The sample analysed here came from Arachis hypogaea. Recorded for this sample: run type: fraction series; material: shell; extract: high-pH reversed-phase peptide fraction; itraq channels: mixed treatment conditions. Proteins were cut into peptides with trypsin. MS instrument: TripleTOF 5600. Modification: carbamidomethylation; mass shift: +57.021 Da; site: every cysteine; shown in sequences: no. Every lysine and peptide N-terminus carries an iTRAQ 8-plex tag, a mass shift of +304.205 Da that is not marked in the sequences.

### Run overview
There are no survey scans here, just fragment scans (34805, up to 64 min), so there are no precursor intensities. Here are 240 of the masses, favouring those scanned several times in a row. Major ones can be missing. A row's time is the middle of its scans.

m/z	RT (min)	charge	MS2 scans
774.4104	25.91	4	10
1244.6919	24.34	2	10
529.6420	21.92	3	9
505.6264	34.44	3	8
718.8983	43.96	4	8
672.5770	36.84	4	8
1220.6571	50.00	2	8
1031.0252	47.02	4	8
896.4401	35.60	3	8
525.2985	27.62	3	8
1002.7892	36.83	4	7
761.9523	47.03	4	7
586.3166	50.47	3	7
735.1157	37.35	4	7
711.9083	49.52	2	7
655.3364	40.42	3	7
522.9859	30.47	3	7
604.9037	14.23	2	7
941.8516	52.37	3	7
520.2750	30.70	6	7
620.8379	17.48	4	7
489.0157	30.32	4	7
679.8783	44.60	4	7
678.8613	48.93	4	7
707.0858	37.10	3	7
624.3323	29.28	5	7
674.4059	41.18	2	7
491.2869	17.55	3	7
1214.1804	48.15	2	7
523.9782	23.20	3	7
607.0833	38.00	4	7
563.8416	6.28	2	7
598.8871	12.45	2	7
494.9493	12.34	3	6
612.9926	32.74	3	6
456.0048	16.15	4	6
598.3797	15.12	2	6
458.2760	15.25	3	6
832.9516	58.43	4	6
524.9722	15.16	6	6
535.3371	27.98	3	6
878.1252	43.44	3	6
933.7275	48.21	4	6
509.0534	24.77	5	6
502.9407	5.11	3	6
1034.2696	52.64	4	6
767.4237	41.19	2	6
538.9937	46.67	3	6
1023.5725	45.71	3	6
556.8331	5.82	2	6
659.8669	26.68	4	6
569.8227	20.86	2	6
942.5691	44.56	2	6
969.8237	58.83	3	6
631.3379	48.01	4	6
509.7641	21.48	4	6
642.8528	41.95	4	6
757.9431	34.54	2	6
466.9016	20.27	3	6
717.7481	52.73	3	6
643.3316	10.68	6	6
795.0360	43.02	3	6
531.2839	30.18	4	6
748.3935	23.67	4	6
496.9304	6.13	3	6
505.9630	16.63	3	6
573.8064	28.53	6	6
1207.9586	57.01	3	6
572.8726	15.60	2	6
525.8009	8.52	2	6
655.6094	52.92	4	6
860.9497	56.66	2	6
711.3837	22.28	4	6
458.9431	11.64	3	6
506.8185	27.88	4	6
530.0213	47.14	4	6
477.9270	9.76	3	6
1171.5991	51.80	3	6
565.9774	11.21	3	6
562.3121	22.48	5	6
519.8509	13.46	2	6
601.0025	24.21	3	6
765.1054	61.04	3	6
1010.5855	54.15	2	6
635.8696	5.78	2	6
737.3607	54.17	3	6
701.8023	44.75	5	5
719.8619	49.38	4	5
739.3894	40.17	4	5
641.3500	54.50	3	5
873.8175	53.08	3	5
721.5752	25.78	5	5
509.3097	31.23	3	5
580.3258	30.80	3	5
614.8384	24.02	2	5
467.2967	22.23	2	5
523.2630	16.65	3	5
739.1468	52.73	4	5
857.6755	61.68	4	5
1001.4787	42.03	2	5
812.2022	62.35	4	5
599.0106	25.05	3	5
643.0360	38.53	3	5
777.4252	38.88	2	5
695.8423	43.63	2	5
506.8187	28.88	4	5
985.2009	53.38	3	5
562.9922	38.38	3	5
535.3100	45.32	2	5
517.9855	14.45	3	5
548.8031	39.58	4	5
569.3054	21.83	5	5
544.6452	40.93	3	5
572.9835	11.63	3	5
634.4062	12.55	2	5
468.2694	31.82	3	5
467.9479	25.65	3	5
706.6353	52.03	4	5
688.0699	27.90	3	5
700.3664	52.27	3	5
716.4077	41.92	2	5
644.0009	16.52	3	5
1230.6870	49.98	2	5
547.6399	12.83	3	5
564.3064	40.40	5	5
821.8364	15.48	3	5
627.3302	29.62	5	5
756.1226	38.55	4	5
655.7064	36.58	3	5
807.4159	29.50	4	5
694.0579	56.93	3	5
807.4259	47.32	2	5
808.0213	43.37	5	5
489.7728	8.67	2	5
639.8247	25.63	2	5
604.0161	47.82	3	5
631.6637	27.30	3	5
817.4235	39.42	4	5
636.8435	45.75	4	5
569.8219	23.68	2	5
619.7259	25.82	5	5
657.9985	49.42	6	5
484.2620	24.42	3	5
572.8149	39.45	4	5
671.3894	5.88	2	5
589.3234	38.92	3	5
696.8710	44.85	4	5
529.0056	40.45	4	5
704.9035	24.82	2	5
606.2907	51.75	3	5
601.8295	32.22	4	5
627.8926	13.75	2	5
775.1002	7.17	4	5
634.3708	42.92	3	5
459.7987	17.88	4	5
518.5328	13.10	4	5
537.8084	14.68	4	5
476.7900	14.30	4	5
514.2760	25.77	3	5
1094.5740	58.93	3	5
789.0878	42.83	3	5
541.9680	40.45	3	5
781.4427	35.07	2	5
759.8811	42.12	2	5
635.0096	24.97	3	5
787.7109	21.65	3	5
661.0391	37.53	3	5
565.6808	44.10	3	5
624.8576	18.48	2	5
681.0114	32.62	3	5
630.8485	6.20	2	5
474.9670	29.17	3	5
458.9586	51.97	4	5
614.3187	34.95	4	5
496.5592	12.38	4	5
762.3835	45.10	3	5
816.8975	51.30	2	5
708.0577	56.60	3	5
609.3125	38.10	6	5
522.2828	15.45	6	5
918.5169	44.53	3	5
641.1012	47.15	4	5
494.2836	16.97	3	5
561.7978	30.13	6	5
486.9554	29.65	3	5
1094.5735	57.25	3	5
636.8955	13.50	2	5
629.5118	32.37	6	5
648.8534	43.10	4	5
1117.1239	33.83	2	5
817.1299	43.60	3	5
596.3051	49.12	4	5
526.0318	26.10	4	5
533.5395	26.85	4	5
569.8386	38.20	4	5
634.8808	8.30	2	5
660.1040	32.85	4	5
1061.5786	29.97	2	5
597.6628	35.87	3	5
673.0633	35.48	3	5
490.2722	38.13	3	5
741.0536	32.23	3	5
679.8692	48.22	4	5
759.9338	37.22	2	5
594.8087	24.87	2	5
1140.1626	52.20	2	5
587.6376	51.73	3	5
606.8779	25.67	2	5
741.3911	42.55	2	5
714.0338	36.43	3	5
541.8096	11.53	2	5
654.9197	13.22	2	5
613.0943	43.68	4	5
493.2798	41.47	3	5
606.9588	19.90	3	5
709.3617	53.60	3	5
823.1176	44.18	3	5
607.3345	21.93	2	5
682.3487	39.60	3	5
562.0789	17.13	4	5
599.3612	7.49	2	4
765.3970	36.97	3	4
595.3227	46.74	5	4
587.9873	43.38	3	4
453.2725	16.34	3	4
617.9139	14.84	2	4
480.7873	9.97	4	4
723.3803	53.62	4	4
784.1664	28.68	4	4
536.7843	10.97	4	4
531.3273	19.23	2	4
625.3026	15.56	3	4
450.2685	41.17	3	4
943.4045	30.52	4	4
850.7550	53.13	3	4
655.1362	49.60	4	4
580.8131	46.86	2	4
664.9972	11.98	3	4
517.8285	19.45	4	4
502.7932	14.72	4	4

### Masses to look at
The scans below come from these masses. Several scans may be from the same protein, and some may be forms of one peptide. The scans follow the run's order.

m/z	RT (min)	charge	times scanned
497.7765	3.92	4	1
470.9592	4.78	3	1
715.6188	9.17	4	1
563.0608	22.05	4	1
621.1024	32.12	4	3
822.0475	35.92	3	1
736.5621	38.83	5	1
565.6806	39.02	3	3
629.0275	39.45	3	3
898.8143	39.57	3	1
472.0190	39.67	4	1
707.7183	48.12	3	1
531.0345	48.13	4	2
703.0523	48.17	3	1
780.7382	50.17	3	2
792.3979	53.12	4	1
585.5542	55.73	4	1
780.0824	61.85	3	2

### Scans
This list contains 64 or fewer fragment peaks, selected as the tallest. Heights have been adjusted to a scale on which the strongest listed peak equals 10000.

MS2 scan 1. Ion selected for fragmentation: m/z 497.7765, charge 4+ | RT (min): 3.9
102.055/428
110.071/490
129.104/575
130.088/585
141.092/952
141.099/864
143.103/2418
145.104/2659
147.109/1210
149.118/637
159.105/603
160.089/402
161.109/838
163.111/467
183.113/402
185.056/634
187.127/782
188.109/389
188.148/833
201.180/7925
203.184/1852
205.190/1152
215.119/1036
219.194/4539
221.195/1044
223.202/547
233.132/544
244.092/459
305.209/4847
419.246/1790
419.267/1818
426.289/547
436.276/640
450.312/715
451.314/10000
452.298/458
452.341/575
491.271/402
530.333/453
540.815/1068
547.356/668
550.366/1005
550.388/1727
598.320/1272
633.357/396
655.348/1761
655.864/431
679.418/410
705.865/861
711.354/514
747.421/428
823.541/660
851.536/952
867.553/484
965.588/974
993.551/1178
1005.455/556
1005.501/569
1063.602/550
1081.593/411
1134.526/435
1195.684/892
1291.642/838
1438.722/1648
Ions assigned: y(1) at 451.314; y(2) at 550.388; y(3) at 679.418; b(1) at 419.246; b(2) at 851.536; b(2)++ at 426.289; b(3) at 965.588; b(4)++ at 540.815; b(5)++ at 598.320; b(6)++ at 655.348; b(7) at 1438.722; y(6)-H2O at 1005.501; b(4)-NH3 at 1063.602; b(7)-NH3++ at 711.354; a(2) at 823.541; imm. E at 102.055; whole tag at 305.209
Candidate peptides:
- NKNDDNEVK, probability 95%
Protein: Aldose 1-epimerase (Ahy_B10g105459, A0A444X861)

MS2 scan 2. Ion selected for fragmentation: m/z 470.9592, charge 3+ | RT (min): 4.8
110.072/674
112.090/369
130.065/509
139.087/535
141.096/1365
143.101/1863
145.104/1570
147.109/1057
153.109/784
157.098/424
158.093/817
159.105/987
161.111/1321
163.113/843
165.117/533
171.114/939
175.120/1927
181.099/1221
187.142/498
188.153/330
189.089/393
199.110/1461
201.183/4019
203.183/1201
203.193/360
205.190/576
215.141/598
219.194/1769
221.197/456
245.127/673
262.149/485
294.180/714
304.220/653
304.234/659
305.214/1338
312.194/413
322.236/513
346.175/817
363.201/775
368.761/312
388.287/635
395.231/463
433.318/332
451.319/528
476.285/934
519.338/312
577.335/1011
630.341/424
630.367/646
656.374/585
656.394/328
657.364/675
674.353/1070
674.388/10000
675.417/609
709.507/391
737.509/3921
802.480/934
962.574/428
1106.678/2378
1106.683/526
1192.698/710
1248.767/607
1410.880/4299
Ions assigned: y(1) at 175.120; y(2) at 262.149; y(3) at 363.201; y(4) at 476.285; y(5) at 577.335; y(6) at 674.388; y(1)-NH3 at 158.093; y(2)-NH3 at 245.127; y(3)-NH3 at 346.175; y(6)-H2O at 656.374; y(6)-NH3 at 657.364; int. PTI-H2O at 294.180; int. PTI at 312.194; whole tag at 305.214
Candidate peptides:
- KPTITSR, probability 99%
Protein: Histone H2B (Ahy_A01g003225, A0A445ESG0)

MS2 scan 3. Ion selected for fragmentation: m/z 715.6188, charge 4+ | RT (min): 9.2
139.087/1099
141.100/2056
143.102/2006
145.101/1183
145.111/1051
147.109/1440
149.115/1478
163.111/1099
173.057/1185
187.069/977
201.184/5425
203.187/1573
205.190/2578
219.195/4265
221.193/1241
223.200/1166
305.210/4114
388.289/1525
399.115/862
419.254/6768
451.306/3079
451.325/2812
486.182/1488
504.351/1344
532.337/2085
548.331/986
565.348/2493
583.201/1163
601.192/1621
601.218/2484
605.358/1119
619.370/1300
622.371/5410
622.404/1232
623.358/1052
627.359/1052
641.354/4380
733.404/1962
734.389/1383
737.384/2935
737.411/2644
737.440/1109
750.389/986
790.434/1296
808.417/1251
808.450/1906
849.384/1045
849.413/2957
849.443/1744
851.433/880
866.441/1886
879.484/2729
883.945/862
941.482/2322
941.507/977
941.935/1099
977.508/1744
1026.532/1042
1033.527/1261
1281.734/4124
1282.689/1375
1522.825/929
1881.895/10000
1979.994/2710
Ions assigned: y(1) at 451.325; y(3) at 622.371; y(4) at 737.411; y(5) at 808.450; y(6) at 879.484; b(1) at 419.254; b(2) at 532.337; b(3) at 619.370; b(4) at 734.389; b(5) at 849.413; b(6) at 1281.734; b(6)++ at 641.354; b(8)++ at 733.404; b(9) at 1522.825; b(11)++ at 883.945; b(12) at 1881.895; b(12)++ at 941.482; b(14)++ at 1026.532; y(2)-NH3 at 548.331; y(3)-NH3 at 605.358; y(5)-H2O at 790.434; a(2) at 504.351; int. GE at 187.069; int. PSGED at 486.182; int. SDDK at 750.389; whole tag at 305.210
Candidate peptides:
- NLSDDKPSGEDDVAADGNK, probability 99%
Protein: Hyaluronan/mRNA-binding protein domain-containing protein (Ahy_A09g041712, A0A445BDJ1)

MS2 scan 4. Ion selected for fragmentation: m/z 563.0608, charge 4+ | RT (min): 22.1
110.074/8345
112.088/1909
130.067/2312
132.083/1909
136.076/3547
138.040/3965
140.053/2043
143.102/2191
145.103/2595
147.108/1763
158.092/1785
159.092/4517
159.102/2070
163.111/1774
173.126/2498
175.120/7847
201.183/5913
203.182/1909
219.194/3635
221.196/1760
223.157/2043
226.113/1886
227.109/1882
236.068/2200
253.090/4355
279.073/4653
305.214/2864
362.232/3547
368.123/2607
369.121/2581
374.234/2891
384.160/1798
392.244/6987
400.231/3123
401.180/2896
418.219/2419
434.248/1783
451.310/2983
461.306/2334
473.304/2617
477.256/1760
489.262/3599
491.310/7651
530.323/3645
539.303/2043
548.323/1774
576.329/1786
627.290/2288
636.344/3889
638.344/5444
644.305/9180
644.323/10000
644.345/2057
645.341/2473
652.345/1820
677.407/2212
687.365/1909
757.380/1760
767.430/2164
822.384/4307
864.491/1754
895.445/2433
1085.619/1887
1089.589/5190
Ions assigned: y(1) at 175.120; y(3) at 400.231; y(9) at 1085.619; y(11)++ at 636.344; b(1) at 392.244; b(2) at 491.310; b(4) at 677.407; y(1)-NH3 at 158.092; y(4)-NH3 at 539.303; y(6)-NH3 at 767.430; b(2)-H2O at 473.304; imm. R-NH3 at 112.088; whole tag at 305.214
Candidate peptides:
- SVVSTSIGETSLVERPQR, probability 90%
Protein: RRM domain-containing protein (Ahy_A08g040332, A0A445BZL7)

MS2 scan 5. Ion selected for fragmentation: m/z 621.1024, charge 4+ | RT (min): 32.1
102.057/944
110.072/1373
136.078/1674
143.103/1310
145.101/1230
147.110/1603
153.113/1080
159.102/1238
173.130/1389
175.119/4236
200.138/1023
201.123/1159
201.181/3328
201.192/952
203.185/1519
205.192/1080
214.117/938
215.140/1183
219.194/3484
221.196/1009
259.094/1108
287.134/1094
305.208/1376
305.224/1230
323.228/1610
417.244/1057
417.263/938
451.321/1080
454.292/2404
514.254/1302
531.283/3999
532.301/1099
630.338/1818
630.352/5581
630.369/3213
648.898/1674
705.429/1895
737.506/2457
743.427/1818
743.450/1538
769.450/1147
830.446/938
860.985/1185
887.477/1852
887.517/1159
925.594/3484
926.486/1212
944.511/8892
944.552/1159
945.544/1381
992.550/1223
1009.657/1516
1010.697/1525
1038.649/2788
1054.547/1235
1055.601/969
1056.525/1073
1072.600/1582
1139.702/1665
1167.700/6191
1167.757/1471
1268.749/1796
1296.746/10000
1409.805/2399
Ions assigned: y(1) at 175.119; y(3) at 417.244; y(4) at 531.283; y(5) at 630.352; y(6) at 743.450; y(8) at 887.477; y(9) at 944.511; b(1) at 737.506; b(3) at 925.594; b(4) at 1038.649; b(5) at 1167.700; b(6) at 1296.746; b(7)++ at 705.429; b(8)++ at 769.450; y(2)-NH3 at 287.134; y(4)-NH3 at 514.254; y(9)-H2O at 926.486; y(10)-H2O at 1054.547; b(3)-H2O++ at 454.292; b(11)-H2O++ at 860.985; int. SL at 201.123; int. VN at 214.117; whole tag at 305.208
Candidate peptides:
- KTSLEELQGGSLVNLER, probability 99%
Protein: Riboflavin synthase (Ahy_B03g067116, A0A445A635)

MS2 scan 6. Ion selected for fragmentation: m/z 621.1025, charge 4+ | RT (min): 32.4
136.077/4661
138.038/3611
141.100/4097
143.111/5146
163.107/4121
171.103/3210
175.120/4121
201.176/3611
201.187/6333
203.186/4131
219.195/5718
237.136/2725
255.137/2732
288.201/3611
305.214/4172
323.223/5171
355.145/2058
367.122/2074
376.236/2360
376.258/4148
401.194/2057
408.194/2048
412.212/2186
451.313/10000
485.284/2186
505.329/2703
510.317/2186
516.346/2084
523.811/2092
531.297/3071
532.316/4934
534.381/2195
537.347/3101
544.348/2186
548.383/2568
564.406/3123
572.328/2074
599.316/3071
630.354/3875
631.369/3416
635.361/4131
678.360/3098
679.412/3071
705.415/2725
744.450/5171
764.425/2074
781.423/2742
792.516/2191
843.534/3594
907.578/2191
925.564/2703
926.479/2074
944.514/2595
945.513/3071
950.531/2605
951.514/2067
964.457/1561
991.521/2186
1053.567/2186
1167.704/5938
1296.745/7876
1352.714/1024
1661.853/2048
Same precursor as scan 5 and at about the same time. Shared peaks include that scan's b(5), b(6), b(7)++, y(1), y(5) and y(9).
Ions assigned: y(1) at 175.120; y(4) at 531.297; y(5) at 630.354; y(9) at 944.514; b(5) at 1167.704; b(6) at 1296.745; b(7)++ at 705.415; b(3)-H2O at 907.578; whole tag at 305.214; y(9) M+1 at 945.513
Candidate peptides:
- KTSLEELQGGSLVNLER, probability 90%
Protein: Riboflavin synthase (Ahy_B03g067116, A0A445A635)

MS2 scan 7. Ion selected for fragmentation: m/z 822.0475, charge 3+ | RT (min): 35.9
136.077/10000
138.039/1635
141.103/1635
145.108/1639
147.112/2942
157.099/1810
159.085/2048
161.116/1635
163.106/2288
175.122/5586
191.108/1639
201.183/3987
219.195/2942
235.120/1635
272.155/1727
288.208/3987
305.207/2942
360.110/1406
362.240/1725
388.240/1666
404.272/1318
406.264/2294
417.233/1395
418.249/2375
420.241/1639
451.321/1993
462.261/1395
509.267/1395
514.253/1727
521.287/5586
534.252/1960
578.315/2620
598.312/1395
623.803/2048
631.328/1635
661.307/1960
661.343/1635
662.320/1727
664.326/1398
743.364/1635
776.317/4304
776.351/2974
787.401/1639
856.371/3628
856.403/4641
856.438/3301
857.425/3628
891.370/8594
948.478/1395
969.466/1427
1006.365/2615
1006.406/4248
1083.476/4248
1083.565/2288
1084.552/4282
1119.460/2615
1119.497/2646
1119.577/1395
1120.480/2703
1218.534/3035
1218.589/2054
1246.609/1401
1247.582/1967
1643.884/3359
Ions assigned: y(1) at 175.122; y(2) at 288.208; y(5) at 661.307; y(6) at 776.351; y(7) at 891.370; y(8) at 1006.406; y(9) at 1119.497; y(10) at 1218.534; b(1) at 406.264; b(2) at 521.287; b(3) at 578.315; b(5) at 856.403; b(6) at 969.466; b(8) at 1246.609; y(4)-H2O at 514.253; int. N[Deamidated]DE at 360.110; imm. Y at 136.077
Candidate peptides:
- TN[Deamidated]GYDINYVLDN[Deamidated]DEDEIR, probability 99%
Protein: Aldose 1-epimerase (Ahy_B10g105459, A0A444X861)

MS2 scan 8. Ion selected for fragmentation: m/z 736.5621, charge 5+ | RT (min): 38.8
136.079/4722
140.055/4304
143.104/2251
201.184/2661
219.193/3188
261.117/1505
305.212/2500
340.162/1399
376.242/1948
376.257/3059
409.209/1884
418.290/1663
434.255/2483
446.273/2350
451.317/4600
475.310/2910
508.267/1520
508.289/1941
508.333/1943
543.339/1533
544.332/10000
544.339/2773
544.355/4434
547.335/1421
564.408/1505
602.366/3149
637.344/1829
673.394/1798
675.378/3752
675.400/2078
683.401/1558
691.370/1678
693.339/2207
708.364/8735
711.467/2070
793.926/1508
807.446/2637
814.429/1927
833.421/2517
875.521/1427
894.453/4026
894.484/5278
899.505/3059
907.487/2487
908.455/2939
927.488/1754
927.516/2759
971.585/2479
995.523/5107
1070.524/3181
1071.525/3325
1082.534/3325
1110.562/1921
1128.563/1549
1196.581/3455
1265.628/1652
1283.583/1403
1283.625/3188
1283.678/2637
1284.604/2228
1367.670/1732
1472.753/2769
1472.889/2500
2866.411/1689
Ions assigned: none
Candidate peptides: unknown

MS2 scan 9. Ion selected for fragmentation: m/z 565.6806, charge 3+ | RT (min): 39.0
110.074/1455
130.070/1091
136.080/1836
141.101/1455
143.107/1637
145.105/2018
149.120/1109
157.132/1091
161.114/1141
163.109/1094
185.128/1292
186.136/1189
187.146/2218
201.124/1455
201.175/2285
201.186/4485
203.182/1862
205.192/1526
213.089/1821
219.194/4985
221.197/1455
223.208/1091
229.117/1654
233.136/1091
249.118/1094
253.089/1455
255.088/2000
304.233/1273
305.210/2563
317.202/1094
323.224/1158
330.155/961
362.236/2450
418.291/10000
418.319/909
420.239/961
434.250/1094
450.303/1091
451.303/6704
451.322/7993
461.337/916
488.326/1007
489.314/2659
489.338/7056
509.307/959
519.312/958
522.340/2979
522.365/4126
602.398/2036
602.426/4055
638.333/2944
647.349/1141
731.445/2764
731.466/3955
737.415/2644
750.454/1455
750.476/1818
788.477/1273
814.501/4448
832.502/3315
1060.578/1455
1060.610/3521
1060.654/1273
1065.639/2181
Ions assigned: y(1) at 451.322; y(2) at 522.365; y(4) at 750.476; b(1) at 418.291; b(2) at 489.338; b(3) at 602.426; b(4) at 731.466; b(5) at 832.502; b(7) at 1060.610; b(5)-H2O at 814.501; a(2) at 461.337
Candidate peptides:
- LALETIDLAK, probability 99%
Protein: Matrin-type domain-containing protein (Ahy_A10g047234, A0A445B220)

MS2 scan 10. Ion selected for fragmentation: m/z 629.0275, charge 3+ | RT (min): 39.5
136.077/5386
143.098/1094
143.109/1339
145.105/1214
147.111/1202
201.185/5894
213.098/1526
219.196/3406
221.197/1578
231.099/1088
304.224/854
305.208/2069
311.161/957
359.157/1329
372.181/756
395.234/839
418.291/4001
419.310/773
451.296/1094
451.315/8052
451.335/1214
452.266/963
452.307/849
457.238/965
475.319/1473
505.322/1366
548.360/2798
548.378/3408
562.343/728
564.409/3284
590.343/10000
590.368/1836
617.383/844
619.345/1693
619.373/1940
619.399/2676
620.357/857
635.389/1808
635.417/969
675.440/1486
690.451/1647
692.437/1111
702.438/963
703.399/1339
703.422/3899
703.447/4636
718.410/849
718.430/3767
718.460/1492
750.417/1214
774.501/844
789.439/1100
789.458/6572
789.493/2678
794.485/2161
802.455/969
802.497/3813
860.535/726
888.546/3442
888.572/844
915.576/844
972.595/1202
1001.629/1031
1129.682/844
Ions assigned: y(1) at 451.315; y(2) at 548.378; y(3) at 635.389; y(4) at 750.417; b(1) at 418.291; b(2) at 475.319; b(3) at 590.343; b(4) at 703.422; b(5) at 802.497; b(6) at 915.576; b(7) at 972.595; y(3)-H2O at 617.383; a(3) at 562.343; a(5) at 774.501; imm. Y at 136.077
Candidate peptides:
- LGDIVLGYDSPK, probability 99%
Protein: Aldose 1-epimerase (Ahy_B10g105459, A0A444X861)
Further peaks fit a co-eluting peptide: LSGGVAVIQVGAQTETELK, charge 4, m/z 627.86; its peaks: b(2) at 505.322; y(4) at 794.485; b(7) at 888.546; b(8) at 1001.629; b(9) at 1129.682

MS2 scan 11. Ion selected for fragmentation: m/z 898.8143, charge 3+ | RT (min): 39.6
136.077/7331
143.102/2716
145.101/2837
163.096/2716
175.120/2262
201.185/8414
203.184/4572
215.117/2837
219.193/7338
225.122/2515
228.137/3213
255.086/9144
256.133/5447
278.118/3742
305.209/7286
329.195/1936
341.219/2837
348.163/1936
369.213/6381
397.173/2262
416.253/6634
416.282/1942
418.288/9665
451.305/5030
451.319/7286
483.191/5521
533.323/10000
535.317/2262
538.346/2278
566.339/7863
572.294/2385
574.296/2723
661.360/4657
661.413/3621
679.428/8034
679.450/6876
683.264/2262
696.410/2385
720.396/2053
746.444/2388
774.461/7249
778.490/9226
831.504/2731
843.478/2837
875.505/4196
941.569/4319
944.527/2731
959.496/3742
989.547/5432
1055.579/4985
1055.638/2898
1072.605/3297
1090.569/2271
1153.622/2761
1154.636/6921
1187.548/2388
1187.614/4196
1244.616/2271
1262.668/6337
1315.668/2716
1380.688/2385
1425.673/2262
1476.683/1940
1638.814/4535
Ions assigned: y(1) at 451.319; y(2) at 566.339; y(3) at 679.428; y(4) at 778.490; y(5) at 941.569; y(6) at 1055.579; b(1) at 418.288; b(2) at 533.323; b(4) at 774.461; b(5) at 875.505; b(6) at 989.547; b(9) at 1262.668; b(12) at 1638.814; y(3)-H2O at 661.413; b(7)-H2O at 1072.605; b(8)-H2O at 1187.614; b(9)-H2O at 1244.616; imm. Y at 136.077; whole tag at 305.209
Candidate peptides:
- IDQLTNTN[Deamidated]GYNVNYVLDK picked at isotope +1, probability 55%
- IDQLTNTNGYNVNYVLDK picked at isotope +2, probability 25%
- IDQLTNTNGYN[Deamidated]VNYVLDK picked at isotope +1, probability 5%
Protein: Aldose 1-epimerase (Ahy_B10g105459, A0A444X861)

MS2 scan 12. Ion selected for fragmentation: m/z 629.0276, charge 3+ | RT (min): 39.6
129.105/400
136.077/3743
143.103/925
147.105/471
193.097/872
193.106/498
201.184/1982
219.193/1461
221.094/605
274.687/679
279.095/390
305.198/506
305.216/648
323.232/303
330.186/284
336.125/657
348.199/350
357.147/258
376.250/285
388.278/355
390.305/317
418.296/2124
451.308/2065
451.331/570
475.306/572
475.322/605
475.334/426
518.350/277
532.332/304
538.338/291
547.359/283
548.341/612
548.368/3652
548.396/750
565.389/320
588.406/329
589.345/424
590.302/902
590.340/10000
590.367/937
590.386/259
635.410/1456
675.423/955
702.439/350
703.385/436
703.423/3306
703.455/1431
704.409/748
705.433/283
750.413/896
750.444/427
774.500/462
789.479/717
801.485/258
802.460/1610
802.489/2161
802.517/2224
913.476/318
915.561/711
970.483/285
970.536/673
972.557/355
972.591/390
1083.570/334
Same precursor as scan 10 and at about the same time. Recurring here: that scan's b(2), b(3), b(4), b(5), b(6), b(7), y(1) and y(2).
Ions assigned: y(1) at 451.308; y(2) at 548.368; y(2)++ at 274.687; y(3) at 635.410; y(4) at 750.444; y(5) at 913.476; y(7) at 1083.570; b(1) at 418.296; b(2) at 475.322; b(3) at 590.340; b(4) at 703.423; b(5) at 802.489; b(6) at 915.561; b(7) at 972.591; a(1) at 390.305; a(5) at 774.500; int. YD at 279.095; imm. Y at 136.077
Candidate peptides:
- LGDIVLGYDSPK, probability 99%
Protein: Aldose 1-epimerase (Ahy_B10g105459, A0A444X861)

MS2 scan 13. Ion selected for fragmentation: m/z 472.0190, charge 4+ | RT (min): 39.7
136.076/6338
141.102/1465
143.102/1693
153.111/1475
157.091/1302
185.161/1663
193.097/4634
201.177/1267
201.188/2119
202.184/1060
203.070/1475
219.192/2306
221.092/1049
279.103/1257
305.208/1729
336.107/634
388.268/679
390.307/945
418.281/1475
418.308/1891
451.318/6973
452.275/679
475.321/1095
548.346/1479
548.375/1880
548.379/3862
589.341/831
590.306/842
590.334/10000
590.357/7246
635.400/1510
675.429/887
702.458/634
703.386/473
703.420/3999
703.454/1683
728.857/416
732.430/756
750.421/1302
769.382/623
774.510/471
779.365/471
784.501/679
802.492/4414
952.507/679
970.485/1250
Same neutral mass as scan 10, in a different charge state and at about the same time. Shared peaks include that scan's b(2), b(3), b(4), b(5), y(1), y(2), y(3) and y(4).
Ions assigned: y(1) at 451.318; y(2) at 548.375; y(3) at 635.400; y(4) at 750.421; b(2) at 475.321; b(3) at 590.334; b(4) at 703.420; b(5) at 802.492; y(4)-H2O at 732.430; y(6)-H2O at 952.507; b(5)-H2O at 784.501; a(1) at 390.307; a(4) at 675.429; int. GY-CO at 193.097; int. GY at 221.092; imm. Y at 136.076
Candidate peptides:
- LGDIVLGYDSPK, probability 99%
Protein: Aldose 1-epimerase (Ahy_B10g105459, A0A444X861)

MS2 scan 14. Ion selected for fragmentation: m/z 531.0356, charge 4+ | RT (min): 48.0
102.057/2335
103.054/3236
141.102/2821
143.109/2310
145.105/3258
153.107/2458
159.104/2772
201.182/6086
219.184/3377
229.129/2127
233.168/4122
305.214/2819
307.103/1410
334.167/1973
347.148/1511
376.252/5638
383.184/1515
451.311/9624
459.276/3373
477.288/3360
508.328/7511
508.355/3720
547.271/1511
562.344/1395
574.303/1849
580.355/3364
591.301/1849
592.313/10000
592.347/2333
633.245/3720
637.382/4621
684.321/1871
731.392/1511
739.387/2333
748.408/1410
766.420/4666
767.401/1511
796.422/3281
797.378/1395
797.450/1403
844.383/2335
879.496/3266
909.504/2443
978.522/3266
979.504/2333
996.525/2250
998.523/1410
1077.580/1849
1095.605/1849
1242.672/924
Ions assigned: y(1) at 451.311; y(2) at 508.328; y(3) at 637.382; y(4) at 766.420; y(5) at 879.496; b(1) at 376.252; b(2) at 477.288; b(3) at 592.313; b(4) at 739.387; b(5) at 796.422; b(6) at 909.504; b(7) at 996.525; b(8) at 1095.605; b(9) at 1242.672; y(4)-H2O at 748.408; b(2)-H2O at 459.276; b(3)-H2O at 574.303; b(7)-H2O at 978.522; b(8)-H2O at 1077.580; whole tag at 305.214
Candidate peptides:
- ATDFGLSVFIEEGK, probability 99%
Protein: non-specific serine/threonine protein kinase (Ahy_A04g021220, A0A445DJR0)

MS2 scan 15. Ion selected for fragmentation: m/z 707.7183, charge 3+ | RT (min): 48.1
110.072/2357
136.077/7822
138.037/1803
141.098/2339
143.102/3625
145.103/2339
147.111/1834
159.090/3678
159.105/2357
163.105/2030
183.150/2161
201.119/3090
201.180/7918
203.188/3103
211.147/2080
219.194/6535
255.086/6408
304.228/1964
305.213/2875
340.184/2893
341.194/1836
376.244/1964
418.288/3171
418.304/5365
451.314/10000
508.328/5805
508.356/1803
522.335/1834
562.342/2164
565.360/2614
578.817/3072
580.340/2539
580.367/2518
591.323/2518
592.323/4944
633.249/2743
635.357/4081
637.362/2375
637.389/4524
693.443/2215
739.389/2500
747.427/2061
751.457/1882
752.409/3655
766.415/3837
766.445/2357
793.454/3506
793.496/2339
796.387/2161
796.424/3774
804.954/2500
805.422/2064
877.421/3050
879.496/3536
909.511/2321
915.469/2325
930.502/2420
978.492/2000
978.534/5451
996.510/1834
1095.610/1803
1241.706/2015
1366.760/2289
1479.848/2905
The same neutral mass as scan 14, in a different charge state and at about the same time. The peaks in common include that scan's b(4), b(5), b(6), b(8), y(1), y(3), y(4) and y(5).
Ions assigned: y(1) at 451.314; y(3) at 637.389; y(4) at 766.415; y(5) at 879.496; b(1) at 376.244; b(3) at 592.323; b(4) at 739.389; b(5) at 796.424; b(6) at 909.511; b(8) at 1095.610; b(7)-H2O at 978.534; whole tag at 305.213
Candidate peptides:
- ATDFGLSVFIEEGK, probability 98%
Protein: non-specific serine/threonine protein kinase (Ahy_A04g021220, A0A445DJR0)

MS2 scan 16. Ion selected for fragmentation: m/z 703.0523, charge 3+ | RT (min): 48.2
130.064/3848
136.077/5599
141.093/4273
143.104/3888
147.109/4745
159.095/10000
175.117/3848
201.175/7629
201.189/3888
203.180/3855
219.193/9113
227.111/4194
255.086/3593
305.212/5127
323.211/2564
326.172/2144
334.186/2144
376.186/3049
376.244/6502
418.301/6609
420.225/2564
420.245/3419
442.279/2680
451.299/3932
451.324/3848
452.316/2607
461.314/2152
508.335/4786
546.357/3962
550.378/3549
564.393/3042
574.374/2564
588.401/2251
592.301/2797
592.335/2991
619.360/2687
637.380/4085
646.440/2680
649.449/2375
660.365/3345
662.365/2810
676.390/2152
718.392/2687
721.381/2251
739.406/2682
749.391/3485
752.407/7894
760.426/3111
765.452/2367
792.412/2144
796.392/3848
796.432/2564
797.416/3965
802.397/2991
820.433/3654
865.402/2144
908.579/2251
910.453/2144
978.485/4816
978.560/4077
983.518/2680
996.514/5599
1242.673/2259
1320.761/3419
Ions assigned: y(1) at 451.324; y(2) at 508.335; y(3) at 637.380; y(4) at 752.407; b(1) at 376.244; b(3) at 592.335; b(4) at 739.406; b(7) at 996.514; b(9) at 1242.673; y(3)-H2O at 619.360; b(4)-H2O at 721.381; whole tag at 305.212
Candidate peptides:
- ATDFGLSVFIDEGK, probability 99%
Protein: a variant or close relative of non-specific serine/threonine protein kinase (Ahy_A04g021220, A0A445DJR0)

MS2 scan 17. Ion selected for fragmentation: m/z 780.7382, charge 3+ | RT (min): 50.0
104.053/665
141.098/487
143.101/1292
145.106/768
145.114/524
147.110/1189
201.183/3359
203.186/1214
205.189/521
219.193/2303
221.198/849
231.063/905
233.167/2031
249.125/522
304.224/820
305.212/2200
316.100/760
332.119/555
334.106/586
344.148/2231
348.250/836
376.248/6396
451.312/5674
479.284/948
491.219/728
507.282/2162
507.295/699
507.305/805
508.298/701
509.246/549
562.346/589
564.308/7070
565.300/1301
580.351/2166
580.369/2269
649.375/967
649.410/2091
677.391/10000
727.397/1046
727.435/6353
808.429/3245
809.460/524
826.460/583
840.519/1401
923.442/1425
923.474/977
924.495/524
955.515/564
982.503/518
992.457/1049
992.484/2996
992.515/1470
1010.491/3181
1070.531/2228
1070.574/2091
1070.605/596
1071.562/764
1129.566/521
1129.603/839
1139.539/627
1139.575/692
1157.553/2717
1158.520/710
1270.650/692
Ions assigned: y(1) at 451.312; y(2) at 580.369; y(3) at 727.435; y(4) at 840.519; y(6) at 1070.574; b(1) at 376.248; b(2) at 507.295; b(3) at 564.308; b(4) at 677.391; b(5) at 808.429; b(6) at 923.474; b(7) at 1010.491; b(8) at 1157.553; b(9) at 1270.650; y(2)-H2O at 562.346; b(7)-H2O at 992.484; b(8)-H2O at 1139.539; a(1) at 348.250; a(7) at 982.503; a(8) at 1129.566; int. MN[Deamidated]S at 334.106; imm. M at 104.053; whole tag at 305.212
Candidate peptides:
- AMGIMN[Deamidated]SFIN[Deamidated]DIFEK, probability 70%
- AMGIMN[Deamidated]SFINDIFEK picked at isotope +1, probability 30%
Protein: Histone H2B (Ahy_A01g003225, A0A445ESG0)

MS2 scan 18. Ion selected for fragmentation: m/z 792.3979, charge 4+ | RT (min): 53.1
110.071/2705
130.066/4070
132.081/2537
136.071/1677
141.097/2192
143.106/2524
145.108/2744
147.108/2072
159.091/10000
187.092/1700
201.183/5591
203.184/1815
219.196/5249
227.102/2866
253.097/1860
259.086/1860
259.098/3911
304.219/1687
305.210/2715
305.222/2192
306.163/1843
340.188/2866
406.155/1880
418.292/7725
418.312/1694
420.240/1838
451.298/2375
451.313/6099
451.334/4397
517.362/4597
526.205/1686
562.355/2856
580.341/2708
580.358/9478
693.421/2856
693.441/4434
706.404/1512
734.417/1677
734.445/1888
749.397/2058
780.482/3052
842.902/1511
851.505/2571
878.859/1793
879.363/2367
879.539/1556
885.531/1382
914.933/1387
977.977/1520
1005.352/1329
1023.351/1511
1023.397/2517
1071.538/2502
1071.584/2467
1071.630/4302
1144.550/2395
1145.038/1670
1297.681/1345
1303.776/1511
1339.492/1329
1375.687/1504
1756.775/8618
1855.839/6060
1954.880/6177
Ions assigned: y(1) at 451.313; y(2) at 580.358; y(3) at 693.441; y(4) at 879.539; b(1) at 418.292; b(2) at 517.362; b(4) at 734.417; b(14) at 1756.775; b(15) at 1855.839; b(16) at 1954.880; b(16)++ at 977.977; b(18)++ at 1144.550; y(2)-H2O at 562.355; imm. H at 110.071; imm. W at 159.091; whole tag at 305.210
Candidate peptides:
- IVGCPGGEGEDEHDVVWFWLEK, probability 90%
Protein: Cytochrome c oxidase subunit 5b-2 (Ahy_A09g046626, A0A445BQC1)

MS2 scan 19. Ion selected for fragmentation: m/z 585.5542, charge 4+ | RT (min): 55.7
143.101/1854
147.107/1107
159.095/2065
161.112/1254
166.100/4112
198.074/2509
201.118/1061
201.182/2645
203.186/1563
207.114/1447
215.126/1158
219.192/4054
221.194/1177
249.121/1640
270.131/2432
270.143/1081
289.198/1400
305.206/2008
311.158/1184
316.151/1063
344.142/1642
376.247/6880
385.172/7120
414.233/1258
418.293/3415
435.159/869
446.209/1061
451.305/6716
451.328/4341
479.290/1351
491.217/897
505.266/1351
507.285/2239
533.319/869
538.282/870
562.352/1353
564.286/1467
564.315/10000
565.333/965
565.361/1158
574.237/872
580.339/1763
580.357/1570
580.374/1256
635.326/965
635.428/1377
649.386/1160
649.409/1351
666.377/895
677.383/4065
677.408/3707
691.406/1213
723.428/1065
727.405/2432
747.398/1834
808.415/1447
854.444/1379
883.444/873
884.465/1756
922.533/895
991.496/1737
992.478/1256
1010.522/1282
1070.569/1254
Ions assigned: y(2) at 580.357; y(6) at 1070.569; b(1) at 376.247; b(2) at 507.285; b(3) at 564.315; b(4) at 677.383; b(5) at 808.415; y(2)-H2O at 562.352; b(7)-H2O at 991.496; b(7)-NH3 at 992.478; a(2) at 479.290; int. IN[Deamidated]D at 344.142
Candidate peptides:
- AMGIMNSFIN[Deamidated]DIFEK, probability 50%
- AMGIMNSFINDIFEK picked at isotope +1, probability 10%
- something unlisted, probability 40%
Protein: Histone H2B (Ahy_A01g003225, A0A445ESG0), if the peptide is right

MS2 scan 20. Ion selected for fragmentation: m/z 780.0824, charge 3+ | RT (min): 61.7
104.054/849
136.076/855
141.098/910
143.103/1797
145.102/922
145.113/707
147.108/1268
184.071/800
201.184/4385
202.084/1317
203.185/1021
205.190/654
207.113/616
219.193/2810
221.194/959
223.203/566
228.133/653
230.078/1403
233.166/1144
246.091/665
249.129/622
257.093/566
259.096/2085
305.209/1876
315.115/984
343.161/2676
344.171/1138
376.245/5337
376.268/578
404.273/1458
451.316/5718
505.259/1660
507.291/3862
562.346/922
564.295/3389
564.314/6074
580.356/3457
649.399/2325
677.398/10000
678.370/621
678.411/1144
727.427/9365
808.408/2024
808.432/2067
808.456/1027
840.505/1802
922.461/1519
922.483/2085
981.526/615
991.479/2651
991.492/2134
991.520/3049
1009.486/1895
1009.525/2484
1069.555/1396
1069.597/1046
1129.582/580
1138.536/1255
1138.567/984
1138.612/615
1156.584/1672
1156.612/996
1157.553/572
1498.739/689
Ions assigned: y(1) at 451.316; y(2) at 580.356; y(3) at 727.427; y(4) at 840.505; y(6) at 1069.597; b(1) at 376.245; b(2) at 507.291; b(3) at 564.314; b(4) at 677.398; b(5) at 808.432; b(6) at 922.483; b(7) at 1009.525; b(8) at 1156.584; b(11) at 1498.739; y(2)-H2O at 562.346; b(7)-H2O at 991.492; b(8)-H2O at 1138.567; a(4) at 649.399; int. NS-H2O at 184.071; int. NS at 202.084; int. IN at 228.133; int. ND at 230.078; int. MN at 246.091; int. IND at 343.161; imm. M at 104.054
Candidate peptides:
- AMGIMNSFINDIFEK, probability 99%
Protein: Histone H2B (Ahy_A01g003225, A0A445ESG0)

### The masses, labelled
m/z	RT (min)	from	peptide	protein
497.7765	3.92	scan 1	NKNDDNEVK	Aldose 1-epimerase (A0A444X861)
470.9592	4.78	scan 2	KPTITSR	Histone H2B (A0A445ESG0)
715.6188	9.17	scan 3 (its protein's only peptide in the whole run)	NLSDDKPSGEDDVAADGNK	Hyaluronan/mRNA-binding protein domain-containing protein (A0A445BDJ1) (rests on one peptide)
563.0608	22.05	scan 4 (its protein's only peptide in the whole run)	SVVSTSIGETSLVERPQR	RRM domain-containing protein (A0A445BZL7) (rests on one peptide)
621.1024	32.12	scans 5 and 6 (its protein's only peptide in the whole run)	KTSLEELQGGSLVNLER	Riboflavin synthase (A0A445A635) (rests on one peptide)
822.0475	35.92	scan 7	TN[Deamidated]GYDINYVLDN[Deamidated]DEDEIR	Aldose 1-epimerase (A0A444X861)
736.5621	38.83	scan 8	unlabelled	-
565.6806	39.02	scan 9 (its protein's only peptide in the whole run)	LALETIDLAK	Matrin-type domain-containing protein (A0A445B220) (rests on one peptide)
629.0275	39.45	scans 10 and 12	LGDIVLGYDSPK	Aldose 1-epimerase (A0A444X861)
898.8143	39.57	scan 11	IDQLTNTN[Deamidated]GYNVNYVLDK picked at isotope +1 (uncertain)	Aldose 1-epimerase (A0A444X861)
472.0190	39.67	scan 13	LGDIVLGYDSPK	Aldose 1-epimerase (A0A444X861)
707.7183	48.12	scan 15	ATDFGLSVFIEEGK	non-specific serine/threonine protein kinase (A0A445DJR0)
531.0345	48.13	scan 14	ATDFGLSVFIEEGK	non-specific serine/threonine protein kinase (A0A445DJR0)
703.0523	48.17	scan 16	ATDFGLSVFIDEGK	a variant or close relative of non-specific serine/threonine protein kinase (A0A445DJR0)
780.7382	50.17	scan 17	AMGIMN[Deamidated]SFIN[Deamidated]DIFEK (uncertain)	Histone H2B (A0A445ESG0)
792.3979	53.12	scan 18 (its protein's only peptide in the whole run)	IVGCPGGEGEDEHDVVWFWLEK	Cytochrome c oxidase subunit 5b-2 (A0A445BQC1) (rests on one peptide)
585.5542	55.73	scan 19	AMGIMNSFIN[Deamidated]DIFEK (uncertain)	Histone H2B (A0A445ESG0), if the peptide is right
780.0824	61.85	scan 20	AMGIMNSFINDIFEK	Histone H2B (A0A445ESG0)

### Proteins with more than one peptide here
- Scans 1, 7, 10, 11, 12 and 13: 4 peptides of Aldose 1-epimerase (Ahy_B10g105459, A0A444X861). These scans cover residues 64-75, 253-279 and 652-669 of its 797 residues.
- Scans 2, 17 and 20: 2 peptides of Histone H2B (Ahy_A01g003225, A0A445ESG0). These scans cover residues 79-93 and 107-113 of its 344 residues. Scan 19 may belong here too.
- Scans 14, 15 and 16: 2 peptides of non-specific serine/threonine protein kinase (Ahy_A04g021220, A0A445DJR0) or of its close relatives.